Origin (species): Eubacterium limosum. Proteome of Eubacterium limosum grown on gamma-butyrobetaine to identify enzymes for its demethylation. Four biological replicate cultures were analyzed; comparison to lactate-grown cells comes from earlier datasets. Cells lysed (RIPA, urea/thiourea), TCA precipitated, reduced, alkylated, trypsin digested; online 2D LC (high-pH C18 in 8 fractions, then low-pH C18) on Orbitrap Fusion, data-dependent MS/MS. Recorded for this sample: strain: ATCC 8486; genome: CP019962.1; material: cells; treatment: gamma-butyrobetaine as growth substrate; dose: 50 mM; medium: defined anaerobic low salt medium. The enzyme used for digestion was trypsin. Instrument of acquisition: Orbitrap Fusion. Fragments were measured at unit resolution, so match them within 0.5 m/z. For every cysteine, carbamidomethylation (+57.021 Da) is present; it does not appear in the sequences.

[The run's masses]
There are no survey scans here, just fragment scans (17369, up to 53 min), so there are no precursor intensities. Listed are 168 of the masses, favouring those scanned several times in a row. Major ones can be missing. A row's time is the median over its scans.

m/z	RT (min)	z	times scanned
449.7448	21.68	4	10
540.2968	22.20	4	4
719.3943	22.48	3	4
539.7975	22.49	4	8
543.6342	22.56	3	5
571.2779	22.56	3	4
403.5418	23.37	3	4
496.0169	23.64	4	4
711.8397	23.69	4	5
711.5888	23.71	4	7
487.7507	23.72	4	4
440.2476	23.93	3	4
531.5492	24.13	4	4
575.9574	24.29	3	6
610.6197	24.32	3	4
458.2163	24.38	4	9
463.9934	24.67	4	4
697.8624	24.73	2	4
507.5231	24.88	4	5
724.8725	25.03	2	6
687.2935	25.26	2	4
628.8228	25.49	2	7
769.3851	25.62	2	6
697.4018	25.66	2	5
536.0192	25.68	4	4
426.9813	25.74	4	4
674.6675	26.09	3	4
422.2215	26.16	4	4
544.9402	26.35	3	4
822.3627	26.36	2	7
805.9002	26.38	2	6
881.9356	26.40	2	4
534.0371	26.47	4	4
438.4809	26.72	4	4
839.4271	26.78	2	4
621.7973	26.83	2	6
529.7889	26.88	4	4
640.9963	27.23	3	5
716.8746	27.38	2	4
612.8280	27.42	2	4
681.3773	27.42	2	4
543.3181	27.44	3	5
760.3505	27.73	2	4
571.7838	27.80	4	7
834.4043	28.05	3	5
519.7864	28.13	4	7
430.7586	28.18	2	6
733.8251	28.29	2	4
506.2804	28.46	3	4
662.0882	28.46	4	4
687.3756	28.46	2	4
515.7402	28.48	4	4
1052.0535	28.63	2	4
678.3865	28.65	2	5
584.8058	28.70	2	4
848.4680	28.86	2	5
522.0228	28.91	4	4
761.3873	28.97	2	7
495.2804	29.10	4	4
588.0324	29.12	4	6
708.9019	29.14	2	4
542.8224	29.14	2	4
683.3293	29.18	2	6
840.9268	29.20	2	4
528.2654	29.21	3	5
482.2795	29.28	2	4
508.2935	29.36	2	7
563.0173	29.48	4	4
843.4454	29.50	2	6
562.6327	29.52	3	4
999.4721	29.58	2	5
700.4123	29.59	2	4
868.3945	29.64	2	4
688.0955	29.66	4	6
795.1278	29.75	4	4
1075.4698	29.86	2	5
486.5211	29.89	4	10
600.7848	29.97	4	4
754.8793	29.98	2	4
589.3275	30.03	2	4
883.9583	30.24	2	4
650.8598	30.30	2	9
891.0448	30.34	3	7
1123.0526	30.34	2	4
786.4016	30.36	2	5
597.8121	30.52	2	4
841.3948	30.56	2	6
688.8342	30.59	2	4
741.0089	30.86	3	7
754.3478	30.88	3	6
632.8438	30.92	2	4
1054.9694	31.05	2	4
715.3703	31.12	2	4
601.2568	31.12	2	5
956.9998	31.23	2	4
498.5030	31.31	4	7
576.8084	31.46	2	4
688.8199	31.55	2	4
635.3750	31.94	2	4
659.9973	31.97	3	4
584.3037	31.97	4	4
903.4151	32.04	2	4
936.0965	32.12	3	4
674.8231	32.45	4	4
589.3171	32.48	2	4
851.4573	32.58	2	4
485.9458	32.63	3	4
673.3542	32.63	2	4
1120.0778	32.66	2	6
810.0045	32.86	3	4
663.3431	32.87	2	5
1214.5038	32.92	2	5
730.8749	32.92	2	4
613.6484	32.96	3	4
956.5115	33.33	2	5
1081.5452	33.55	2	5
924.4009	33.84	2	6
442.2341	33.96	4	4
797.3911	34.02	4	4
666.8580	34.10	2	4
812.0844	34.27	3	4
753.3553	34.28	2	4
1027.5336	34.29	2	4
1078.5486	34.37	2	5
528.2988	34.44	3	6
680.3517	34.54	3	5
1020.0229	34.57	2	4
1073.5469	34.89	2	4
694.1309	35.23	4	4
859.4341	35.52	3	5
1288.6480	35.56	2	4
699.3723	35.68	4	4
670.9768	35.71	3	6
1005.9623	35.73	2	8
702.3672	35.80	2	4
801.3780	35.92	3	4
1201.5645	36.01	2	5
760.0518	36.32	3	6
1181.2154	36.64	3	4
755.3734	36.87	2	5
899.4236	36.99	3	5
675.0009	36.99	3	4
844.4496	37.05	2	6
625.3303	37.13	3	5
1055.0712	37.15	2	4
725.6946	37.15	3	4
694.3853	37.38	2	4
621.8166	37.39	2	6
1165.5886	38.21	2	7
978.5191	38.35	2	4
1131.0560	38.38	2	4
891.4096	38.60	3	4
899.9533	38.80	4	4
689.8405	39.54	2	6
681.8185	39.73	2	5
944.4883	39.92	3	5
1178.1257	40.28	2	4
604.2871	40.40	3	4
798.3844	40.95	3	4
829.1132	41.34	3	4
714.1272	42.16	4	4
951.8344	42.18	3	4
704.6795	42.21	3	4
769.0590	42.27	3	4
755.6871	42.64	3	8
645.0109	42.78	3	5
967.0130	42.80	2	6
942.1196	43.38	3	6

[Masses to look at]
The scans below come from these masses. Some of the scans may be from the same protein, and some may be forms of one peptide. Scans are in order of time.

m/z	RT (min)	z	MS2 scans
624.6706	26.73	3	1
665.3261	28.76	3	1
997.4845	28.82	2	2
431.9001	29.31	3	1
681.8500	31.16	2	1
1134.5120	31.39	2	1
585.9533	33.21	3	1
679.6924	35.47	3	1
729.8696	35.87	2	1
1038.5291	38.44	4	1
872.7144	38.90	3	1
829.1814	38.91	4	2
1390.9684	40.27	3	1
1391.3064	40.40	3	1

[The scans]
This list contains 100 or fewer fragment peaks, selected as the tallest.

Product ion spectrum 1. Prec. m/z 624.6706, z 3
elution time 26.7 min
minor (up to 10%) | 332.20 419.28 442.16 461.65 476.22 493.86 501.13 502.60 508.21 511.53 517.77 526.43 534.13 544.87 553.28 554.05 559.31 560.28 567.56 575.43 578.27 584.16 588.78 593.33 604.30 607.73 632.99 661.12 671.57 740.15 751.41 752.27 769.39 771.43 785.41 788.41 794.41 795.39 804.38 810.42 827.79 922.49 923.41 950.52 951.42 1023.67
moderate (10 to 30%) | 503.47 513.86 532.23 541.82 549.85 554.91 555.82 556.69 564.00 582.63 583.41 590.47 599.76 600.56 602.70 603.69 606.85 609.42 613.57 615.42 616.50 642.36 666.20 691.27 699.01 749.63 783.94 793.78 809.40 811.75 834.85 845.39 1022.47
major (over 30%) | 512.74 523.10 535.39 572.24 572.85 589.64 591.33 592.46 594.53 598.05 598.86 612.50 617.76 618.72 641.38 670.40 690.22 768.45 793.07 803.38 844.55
Peak assignments:
  332.20 y4
  419.28 y5
  461.65 b9++
  526.43 b10-H2O++
  532.23 y11++
  534.13 y6
  535.39 b10++
  578.27 b6-H2O
  589.64 y12++
  591.33 y7
  641.38 b12++
  690.22 y8
  691.27 y8 M+1
  751.41 y15++
  803.38 y9
  804.38 y9 M+1
  809.40 b8
  810.42 b8 M+1
  834.85 b17++
  844.55 y17++
  922.49 b9
  923.41 b9 M+1
  950.52 y10
  951.42 y10 M+1
Putative peptide: LAGEKPVNIM(+15.99)LVGDSGAGK (99%)
From: Phosphoenolpyruvate carboxykinase (PTZ04_14335, A0ABT5UR66)

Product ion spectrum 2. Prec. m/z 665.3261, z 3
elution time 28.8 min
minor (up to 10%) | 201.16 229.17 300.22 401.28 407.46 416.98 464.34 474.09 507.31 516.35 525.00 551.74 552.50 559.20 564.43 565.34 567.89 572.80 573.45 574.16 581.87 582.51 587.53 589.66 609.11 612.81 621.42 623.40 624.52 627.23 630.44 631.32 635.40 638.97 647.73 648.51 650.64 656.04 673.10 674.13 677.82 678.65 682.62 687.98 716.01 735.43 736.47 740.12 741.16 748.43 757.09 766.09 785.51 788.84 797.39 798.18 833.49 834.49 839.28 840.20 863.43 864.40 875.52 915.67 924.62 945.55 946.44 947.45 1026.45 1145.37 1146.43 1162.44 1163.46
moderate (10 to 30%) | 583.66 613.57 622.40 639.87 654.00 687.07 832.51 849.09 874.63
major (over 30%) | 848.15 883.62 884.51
Peak assignments:
  229.17 b2
  300.22 b3
  401.28 b4
  416.98 y8++
  464.34 y4
  516.35 b5
  525.00 b9++
  581.87 b10++
  583.66 y16-H2O+++ or y16-NH3+++
  609.11 y11++
  622.40 y6
  623.40 y6 M+1
  630.44 b11++
  682.62 y12++
  687.07 b12++
  735.43 y7
  736.47 y7 M+1
  740.12 y13++
  766.09 b14++
  797.39 y14++
  832.51 y8
  833.49 y8 M+1
  848.15 y15++
  883.62 y16++
  946.44 y9
  947.45 y9 M+1
  1162.44 b10
  1163.46 b10 M+1
Putative peptide: DLATDDFNRNPIGTGPYK (99%)
From: Peptide ABC transporter substrate-binding protein (B2M23_02600, A0AAC9QZ41)

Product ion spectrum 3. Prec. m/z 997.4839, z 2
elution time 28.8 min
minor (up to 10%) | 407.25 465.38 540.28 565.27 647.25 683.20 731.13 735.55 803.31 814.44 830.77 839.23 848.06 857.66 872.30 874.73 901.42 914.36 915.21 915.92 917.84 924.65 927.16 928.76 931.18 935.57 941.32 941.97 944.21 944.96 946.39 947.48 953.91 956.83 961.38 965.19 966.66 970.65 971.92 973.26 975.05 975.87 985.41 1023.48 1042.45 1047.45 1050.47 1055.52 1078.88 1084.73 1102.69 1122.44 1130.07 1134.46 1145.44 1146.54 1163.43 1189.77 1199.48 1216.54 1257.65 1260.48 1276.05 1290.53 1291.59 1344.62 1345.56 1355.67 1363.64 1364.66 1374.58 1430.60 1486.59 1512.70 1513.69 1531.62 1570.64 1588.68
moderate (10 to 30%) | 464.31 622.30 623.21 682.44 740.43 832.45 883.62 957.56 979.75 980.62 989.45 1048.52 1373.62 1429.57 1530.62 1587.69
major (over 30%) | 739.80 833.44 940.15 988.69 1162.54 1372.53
The same neutral mass as scan 2, at another charge and at about the same time. Shared peaks include scan 2's y4, y6, y7, y8, y9, y12++, y13++ and y16++.
Peak assignments:
  407.25 y3
  464.31 y4
  465.38 y4 M+1
  565.27 y5
  622.30 y6
  623.21 y6 M+1
  682.44 y12++
  735.55 y7
  739.80 y13++
  814.44 y8-H2O
  832.45 y8
  883.62 y16++
  931.18 y17-H2O++
  940.15 y17++
  946.39 y9
  947.48 y9 M+1
  988.69 precursor-H2O++
  1048.52 b9
  1102.69 y10
  1145.44 b10-NH3
  1146.54 b10-NH3 M+1
  1162.54 b10
  1163.43 b10 M+1
  1216.54 y11
  1355.67 b12-NH3
  1363.64 y12
  1364.66 y12 M+1
  1372.53 b12
  1373.62 b12 M+1
  1429.57 b13
  1430.60 b13 M+1
  1512.70 b14-H2O
  1530.62 b14
  1531.62 b14 M+1
  1570.64 b15-NH3
  1587.69 b15
  1588.68 b15 M+1
Putative peptide: DLATDDFNRNPIGTGPYK (99%)
From: Peptide ABC transporter substrate-binding protein (B2M23_02600, A0AAC9QZ41)

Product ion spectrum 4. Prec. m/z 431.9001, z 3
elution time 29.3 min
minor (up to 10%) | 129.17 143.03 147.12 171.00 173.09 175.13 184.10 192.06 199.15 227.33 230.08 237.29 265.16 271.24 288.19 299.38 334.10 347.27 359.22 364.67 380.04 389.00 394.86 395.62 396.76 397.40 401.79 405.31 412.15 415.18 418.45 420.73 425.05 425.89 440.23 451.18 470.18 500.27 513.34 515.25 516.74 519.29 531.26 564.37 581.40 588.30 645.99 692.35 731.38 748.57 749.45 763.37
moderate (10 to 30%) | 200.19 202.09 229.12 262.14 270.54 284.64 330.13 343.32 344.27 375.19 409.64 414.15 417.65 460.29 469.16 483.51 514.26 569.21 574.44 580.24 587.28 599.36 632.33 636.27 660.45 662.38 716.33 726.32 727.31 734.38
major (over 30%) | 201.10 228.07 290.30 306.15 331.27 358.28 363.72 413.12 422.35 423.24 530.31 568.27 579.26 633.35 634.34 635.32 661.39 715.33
Peak assignments:
  147.12 y1
  262.14 y2
  284.64 b6++
  290.30 y5++
  358.28 b7++
  363.72 y6++
  375.19 y3
  413.12 y7++
  425.89 precursor-H2O+++
  460.29 b9++
  469.16 b5
  470.18 b5 M+1
  516.74 b10++
  568.27 b6
  569.21 b6 M+1
  574.44 b11++ or y11-H2O++
  579.26 y5
  580.24 y5 M+1
  715.33 b7
  716.33 b7 M+1
  726.32 y6
  727.31 y6 M+1
Putative peptide: KPDGAVFFGLDK (99%)
From: Phosphoenolpyruvate carboxykinase (PTZ04_14335, A0ABT5UR66)

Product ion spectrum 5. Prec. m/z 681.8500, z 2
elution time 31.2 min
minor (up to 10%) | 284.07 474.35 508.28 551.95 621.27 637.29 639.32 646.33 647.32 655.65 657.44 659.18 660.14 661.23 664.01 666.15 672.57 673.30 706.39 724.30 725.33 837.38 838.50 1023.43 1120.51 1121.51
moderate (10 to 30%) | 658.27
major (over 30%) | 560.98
Peak assignments:
  508.28 b5-H2O
  560.98 y10++
  621.27 b6-H2O
  637.29 y5
  639.32 b6
  672.57 precursor-H2O++
  724.30 y6
  725.33 y6 M+1
  837.38 y7
  838.50 y7 M+1
  1120.51 y10
  1121.51 y10 M+1
Putative peptide: ELPN(+0.98)ALSYAIDR (95%)
From: Peptide ABC transporter substrate-binding protein (B2M23_02600, A0AAC9QZ41)

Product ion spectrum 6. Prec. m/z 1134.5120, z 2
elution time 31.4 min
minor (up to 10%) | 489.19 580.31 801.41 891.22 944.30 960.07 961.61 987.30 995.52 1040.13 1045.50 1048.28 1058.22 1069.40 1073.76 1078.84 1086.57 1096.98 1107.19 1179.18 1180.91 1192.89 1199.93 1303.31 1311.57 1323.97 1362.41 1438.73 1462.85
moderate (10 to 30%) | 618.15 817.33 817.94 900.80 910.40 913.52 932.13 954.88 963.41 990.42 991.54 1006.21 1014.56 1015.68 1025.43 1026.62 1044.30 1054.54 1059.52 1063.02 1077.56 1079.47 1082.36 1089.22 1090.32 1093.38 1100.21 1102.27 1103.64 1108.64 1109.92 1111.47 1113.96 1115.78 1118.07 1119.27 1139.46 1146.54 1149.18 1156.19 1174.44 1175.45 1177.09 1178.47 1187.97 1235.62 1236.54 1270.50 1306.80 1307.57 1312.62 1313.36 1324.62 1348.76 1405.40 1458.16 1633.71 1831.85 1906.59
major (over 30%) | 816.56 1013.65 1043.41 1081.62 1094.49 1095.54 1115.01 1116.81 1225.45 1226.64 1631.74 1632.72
Peak assignments:
  580.31 y6
  891.22 y18-H2O++
  944.30 b8
  1013.65 y20++
  1025.43 b9-H2O
  1026.62 b9-H2O M+1
  1043.41 b9
  1044.30 b9 M+1
  1094.49 y12
  1095.54 y12 M+1
  1146.54 a10
  1174.44 b10
  1225.45 y13
  1226.64 y13 M+1
  1324.62 y14
  1438.73 y15
  1906.59 b18
Putative peptide: EIPETEMNVMPDGSSAAFGTGK (90%)
From: Selenium metabolism protein (B2M23_18795, A0AAC9QXB4)

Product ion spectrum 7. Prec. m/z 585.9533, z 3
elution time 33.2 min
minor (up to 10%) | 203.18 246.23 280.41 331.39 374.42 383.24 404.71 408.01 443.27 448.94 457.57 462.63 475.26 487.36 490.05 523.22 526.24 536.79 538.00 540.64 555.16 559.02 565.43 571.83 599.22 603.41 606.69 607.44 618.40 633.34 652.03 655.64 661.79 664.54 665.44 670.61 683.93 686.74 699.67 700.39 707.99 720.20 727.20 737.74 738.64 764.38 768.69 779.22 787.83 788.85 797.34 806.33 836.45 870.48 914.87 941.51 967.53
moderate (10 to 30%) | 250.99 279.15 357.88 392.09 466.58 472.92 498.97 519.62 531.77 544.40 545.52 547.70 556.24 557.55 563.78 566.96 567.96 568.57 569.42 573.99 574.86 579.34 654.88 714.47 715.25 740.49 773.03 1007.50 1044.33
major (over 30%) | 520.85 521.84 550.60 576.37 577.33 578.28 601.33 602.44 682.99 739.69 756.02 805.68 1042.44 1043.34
Peak assignments:
  246.23 y2
  279.15 b2
  357.88 y7++
  521.84 b9++
  544.40 y5
  569.42 b10-H2O++
  578.28 b5 or b10++
  601.33 y6
  602.44 y6 M+1
  682.99 y13++
  714.47 y7
  739.69 y14++
  756.02 b14++
  805.68 b15++
  1042.44 b9
  1043.34 b9 M+1
Putative peptide: DYIGEGDYELGNALVK (99%)
From: Selenium metabolism protein (B2M23_18795, A0AAC9QXB4)

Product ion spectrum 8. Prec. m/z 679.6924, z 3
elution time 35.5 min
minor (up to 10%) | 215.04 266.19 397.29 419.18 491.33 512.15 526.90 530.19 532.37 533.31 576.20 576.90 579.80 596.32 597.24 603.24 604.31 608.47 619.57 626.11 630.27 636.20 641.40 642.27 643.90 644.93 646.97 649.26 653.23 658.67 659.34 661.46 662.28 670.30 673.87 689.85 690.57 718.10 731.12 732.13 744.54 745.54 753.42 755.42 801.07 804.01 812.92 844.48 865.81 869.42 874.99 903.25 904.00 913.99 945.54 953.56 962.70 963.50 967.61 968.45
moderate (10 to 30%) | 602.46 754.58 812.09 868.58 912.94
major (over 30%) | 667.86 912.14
Peak assignments:
  215.04 b2
  419.18 y3
  491.33 y8++
  526.90 y9++
  532.37 y4
  602.46 y16-H2O+++
  626.11 y11++
  689.85 y12++
  718.10 b13++
  753.42 b14++
  754.58 y13++
  812.09 y14++
  868.58 y15++
  912.14 y16++
  962.70 y17++
Putative peptide: LTSLDEQVVAHLQALEDR (99%)
From: Selenium metabolism protein (B2M23_18795, A0AAC9QXB4)

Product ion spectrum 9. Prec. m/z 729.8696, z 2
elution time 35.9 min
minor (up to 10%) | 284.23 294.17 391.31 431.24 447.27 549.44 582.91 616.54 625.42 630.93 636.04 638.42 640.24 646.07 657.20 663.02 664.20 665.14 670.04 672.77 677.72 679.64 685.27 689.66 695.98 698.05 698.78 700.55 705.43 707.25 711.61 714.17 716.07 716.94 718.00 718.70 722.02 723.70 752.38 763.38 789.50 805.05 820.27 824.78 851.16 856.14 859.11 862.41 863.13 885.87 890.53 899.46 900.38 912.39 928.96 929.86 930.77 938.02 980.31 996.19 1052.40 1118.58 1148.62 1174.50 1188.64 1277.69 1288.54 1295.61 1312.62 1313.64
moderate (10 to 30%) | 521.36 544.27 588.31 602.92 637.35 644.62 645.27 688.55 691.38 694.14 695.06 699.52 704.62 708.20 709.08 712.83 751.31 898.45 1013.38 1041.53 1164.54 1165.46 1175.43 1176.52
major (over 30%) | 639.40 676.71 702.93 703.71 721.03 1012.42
Peak assignments:
  284.23 b3
  294.17 y2
  447.27 b4
  544.27 b5-NH3
  588.31 y9++
  637.35 y5
  638.42 y5 M+1
  644.62 y10++
  691.38 b6-NH3
  708.20 b6
  721.03 precursor-H2O++
  751.31 y6
  752.38 y6 M+1
  898.45 y7
  899.46 y7 M+1
  1012.42 y8
  1013.38 y8 M+1
  1052.40 b9
  1165.46 b10
  1175.43 y9
  1176.52 y9 M+1
  1288.54 y10
  1295.61 b11-NH3
  1312.62 b11
  1313.64 b11 M+1
Putative peptide: GILYNFNN(+0.98)DLFK (80%) or GILYNFN(+0.98)NDLFK (15%)
Too few site-determining ions to place the modification firmly.
From: Peptide ABC transporter substrate-binding protein (B2M23_02600, A0AAC9QZ41)

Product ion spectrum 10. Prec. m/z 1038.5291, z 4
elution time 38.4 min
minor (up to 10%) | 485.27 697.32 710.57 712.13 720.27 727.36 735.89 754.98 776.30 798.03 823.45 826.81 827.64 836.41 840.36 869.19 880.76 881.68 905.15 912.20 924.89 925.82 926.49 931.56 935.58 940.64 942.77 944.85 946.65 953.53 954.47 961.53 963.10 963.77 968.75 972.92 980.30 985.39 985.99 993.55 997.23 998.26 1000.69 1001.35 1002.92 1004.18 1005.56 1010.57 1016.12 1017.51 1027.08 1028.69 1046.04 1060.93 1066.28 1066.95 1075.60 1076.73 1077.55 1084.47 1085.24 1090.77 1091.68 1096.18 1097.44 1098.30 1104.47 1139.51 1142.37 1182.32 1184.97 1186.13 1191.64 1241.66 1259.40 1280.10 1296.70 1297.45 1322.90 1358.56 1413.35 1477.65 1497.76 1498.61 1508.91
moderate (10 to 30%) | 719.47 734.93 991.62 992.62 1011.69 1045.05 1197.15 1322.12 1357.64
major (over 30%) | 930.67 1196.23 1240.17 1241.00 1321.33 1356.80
Peak assignments:
  727.36 b7
  826.81 y22+++
  840.36 b8
  953.53 b9
  954.47 b9 M+1
  985.39 y26+++ or b19++
  991.62 y17++
  1010.57 b10
  1066.28 y29+++
  1196.23 y21++
  1321.33 y23++
  1356.80 y24++
  1508.91 b15
Putative peptide: QAIIDSVLLGEGQLAYSPLQAGPYNNPDIEKFDYNPAK selected as M+2 (85%) or anything else (15%)
From: Peptide ABC transporter substrate-binding protein (B2M23_02600, A0AAC9QZ41)

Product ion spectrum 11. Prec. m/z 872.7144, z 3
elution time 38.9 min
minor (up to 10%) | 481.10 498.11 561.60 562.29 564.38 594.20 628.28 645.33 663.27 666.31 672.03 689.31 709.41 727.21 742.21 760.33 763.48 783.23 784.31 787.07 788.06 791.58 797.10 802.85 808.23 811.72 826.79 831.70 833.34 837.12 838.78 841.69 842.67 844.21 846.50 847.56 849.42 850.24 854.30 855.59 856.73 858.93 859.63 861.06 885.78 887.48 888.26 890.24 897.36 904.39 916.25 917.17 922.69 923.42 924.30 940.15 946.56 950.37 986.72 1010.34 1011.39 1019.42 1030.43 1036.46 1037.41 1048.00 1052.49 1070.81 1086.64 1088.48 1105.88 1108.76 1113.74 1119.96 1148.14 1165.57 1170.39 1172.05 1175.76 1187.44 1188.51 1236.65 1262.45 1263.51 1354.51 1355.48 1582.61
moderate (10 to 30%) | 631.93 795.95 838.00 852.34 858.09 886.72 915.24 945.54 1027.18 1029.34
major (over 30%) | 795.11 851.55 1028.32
Peak assignments:
  631.93 y10++
  645.33 y5
  689.31 y11++
  727.21 b6
  784.31 b7
  795.11 y13++
  808.23 y6
  847.56 b15++
  851.55 y14++
  915.24 b8
  916.25 b8 M+1
  923.42 y7
  924.30 y7 M+1
  945.54 y16++
  1010.34 b9-H2O
  1027.18 y17++
  1028.32 b9
  1029.34 b9 M+1
  1036.46 y8
  1037.41 y8 M+1
  1088.48 b19++
  1165.57 y9
  1262.45 y10
  1263.51 y10 M+1
  1354.51 b12
  1355.48 b12 M+1
Putative peptide: EDGVYYGMLPNDPEIDYFGYMK (99%)
From: Phosphoenolpyruvate carboxykinase (PTZ04_14335, A0ABT5UR66)

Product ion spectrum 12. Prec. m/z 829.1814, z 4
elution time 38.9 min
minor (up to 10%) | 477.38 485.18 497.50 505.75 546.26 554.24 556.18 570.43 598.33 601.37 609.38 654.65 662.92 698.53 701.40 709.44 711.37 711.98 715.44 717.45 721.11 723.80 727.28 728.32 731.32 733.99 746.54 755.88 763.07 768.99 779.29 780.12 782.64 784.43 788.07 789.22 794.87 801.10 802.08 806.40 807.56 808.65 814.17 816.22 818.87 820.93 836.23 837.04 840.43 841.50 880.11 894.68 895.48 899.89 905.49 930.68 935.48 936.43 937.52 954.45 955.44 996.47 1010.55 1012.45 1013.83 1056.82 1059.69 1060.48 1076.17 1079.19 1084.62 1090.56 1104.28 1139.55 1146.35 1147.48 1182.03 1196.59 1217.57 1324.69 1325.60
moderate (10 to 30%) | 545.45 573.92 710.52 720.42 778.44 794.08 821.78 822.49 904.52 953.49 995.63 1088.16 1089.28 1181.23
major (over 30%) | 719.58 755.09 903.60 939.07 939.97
Peak assignments:
  545.45 y9++
  573.92 y10++
  609.38 y11++
  719.58 b14++
  727.28 b7
  728.32 b7 M+1
  755.09 b15++
  778.44 y14++
  821.78 y15++
  840.43 b8
  841.50 b8 M+1
  903.60 y16++
  939.07 y17++
  953.49 b9
  995.63 y18++
  1010.55 b10
  1088.16 y20++
  1089.28 y9
  1139.55 b11
  1146.35 y10
  1147.48 y10 M+1
  1181.23 y22++
  1196.59 b12
  1217.57 y11
  1324.69 b13
  1325.60 b13 M+1
Putative peptide: QAIIDSVLLGEGQLAYSPLQAGPYNNPDIEK (99%)
From: Peptide ABC transporter substrate-binding protein (B2M23_02600, A0AAC9QZ41)

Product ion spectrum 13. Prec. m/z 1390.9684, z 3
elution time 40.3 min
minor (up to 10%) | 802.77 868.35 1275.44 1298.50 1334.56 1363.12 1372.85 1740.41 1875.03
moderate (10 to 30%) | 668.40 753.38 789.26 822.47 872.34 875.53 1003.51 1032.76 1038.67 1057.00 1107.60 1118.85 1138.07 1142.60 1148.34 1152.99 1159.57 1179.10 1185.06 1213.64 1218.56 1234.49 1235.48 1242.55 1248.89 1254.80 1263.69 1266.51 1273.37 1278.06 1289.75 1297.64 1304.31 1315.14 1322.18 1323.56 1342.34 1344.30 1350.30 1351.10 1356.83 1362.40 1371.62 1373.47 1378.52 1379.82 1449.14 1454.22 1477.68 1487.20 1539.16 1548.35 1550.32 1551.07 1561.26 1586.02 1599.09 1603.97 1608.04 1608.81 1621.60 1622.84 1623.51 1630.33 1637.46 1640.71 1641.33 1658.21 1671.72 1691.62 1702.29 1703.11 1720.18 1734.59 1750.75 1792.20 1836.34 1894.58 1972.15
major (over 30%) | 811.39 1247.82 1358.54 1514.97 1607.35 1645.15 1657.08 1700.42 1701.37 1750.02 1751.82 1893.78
Peak assignments:
  753.38 b8-H2O
  811.39 y14++
  875.53 y7
  1142.60 b12
  1185.06 y20++
  1213.64 y21++
  1234.49 y10
  1235.48 y10 M+1
  1275.44 b24++
  1342.34 y23++
  1378.52 y12
  1514.97 y26++
  1550.32 y27++
  1607.35 y28++
  1621.60 y14
  1657.08 y29++
  1700.42 y30++
  1734.59 y15
  1750.02 y31++
  1893.78 y34++
Putative peptide: DIGVDATVSVNAETDWAGQETYLIGWGSPFDPDDHTYK selected as M+1 (85%) or anything else (15%)
From: Peptide ABC transporter substrate-binding protein (B2M23_02600, A0AAC9QZ41)

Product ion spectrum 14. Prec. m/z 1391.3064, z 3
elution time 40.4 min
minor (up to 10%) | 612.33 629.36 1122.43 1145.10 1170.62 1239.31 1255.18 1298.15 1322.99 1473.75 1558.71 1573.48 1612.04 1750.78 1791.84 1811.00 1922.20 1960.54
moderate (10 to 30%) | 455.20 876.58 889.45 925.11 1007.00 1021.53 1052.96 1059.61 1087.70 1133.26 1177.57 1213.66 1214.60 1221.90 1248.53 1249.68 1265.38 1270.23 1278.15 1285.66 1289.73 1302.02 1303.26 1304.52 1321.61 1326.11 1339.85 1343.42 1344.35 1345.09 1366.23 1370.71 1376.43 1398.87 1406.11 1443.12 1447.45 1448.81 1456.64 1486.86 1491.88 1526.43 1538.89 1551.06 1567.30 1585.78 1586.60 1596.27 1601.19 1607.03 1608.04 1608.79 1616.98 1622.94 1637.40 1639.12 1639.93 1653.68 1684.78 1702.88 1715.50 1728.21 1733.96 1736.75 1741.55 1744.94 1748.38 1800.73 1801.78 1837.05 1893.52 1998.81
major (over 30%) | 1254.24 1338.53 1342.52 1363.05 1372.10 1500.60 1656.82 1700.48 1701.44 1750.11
Peak assignments:
  1213.66 y21++
  1304.52 y11-NH3
  1321.61 y11
  1342.52 y23++
  1656.82 y29++
  1700.48 y30++
  1744.94 b17
  1750.11 y31++
  1800.73 y32++
  1801.78 b18
  1893.52 y34++
Putative peptide: DIGVDATVSVNAETDWAGQETYLIGWGSPFDPDDHTYK selected as M+2 (85%) or anything else (15%)
From: Peptide ABC transporter substrate-binding protein (B2M23_02600, A0AAC9QZ41)

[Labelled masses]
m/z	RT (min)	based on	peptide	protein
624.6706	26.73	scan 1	LAGEKPVNIM(+15.99)LVGDSGAGK	Phosphoenolpyruvate carboxykinase (A0ABT5UR66)
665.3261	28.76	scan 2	DLATDDFNRNPIGTGPYK	Peptide ABC transporter substrate-binding protein (A0AAC9QZ41)
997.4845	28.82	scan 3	DLATDDFNRNPIGTGPYK	Peptide ABC transporter substrate-binding protein (A0AAC9QZ41)
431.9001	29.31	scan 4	KPDGAVFFGLDK	Phosphoenolpyruvate carboxykinase (A0ABT5UR66)
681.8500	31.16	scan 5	ELPN(+0.98)ALSYAIDR	Peptide ABC transporter substrate-binding protein (A0AAC9QZ41)
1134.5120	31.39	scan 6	EIPETEMNVMPDGSSAAFGTGK	Selenium metabolism protein (A0AAC9QXB4)
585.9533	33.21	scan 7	DYIGEGDYELGNALVK	Selenium metabolism protein (A0AAC9QXB4)
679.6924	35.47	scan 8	LTSLDEQVVAHLQALEDR	Selenium metabolism protein (A0AAC9QXB4)
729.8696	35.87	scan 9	GILYNFNN(+0.98)DLFK (site uncertain)	Peptide ABC transporter substrate-binding protein (A0AAC9QZ41)
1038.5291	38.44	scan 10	QAIIDSVLLGEGQLAYSPLQAGPYNNPDIEKFDYNPAK selected as M+2	Peptide ABC transporter substrate-binding protein (A0AAC9QZ41)
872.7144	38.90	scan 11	EDGVYYGMLPNDPEIDYFGYMK	Phosphoenolpyruvate carboxykinase (A0ABT5UR66)
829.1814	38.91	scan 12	QAIIDSVLLGEGQLAYSPLQAGPYNNPDIEK	Peptide ABC transporter substrate-binding protein (A0AAC9QZ41)
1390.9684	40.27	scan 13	DIGVDATVSVNAETDWAGQETYLIGWGSPFDPDDHTYK selected as M+1	Peptide ABC transporter substrate-binding protein (A0AAC9QZ41)
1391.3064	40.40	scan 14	DIGVDATVSVNAETDWAGQETYLIGWGSPFDPDDHTYK selected as M+2	Peptide ABC transporter substrate-binding protein (A0AAC9QZ41)

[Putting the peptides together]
- Scans 1, 4 and 11: 3 peptides of Phosphoenolpyruvate carboxykinase (PTZ04_14335, A0ABT5UR66). These scans cover residues 288-299, 314-335 and 363-381 of its 589 residues.
- Scans 2, 3, 5, 9, 10, 12, 13 and 14: 6 peptides of Peptide ABC transporter substrate-binding protein (B2M23_02600, A0AAC9QZ41). These scans cover residues 174-191, 270-281, 285-334 and 385-422 of its 515 residues.
- Scans 6, 7 and 8: 3 peptides of Selenium metabolism protein (B2M23_18795, A0AAC9QXB4). These scans cover residues 73-94, 102-117 and 142-159 of its 203 residues.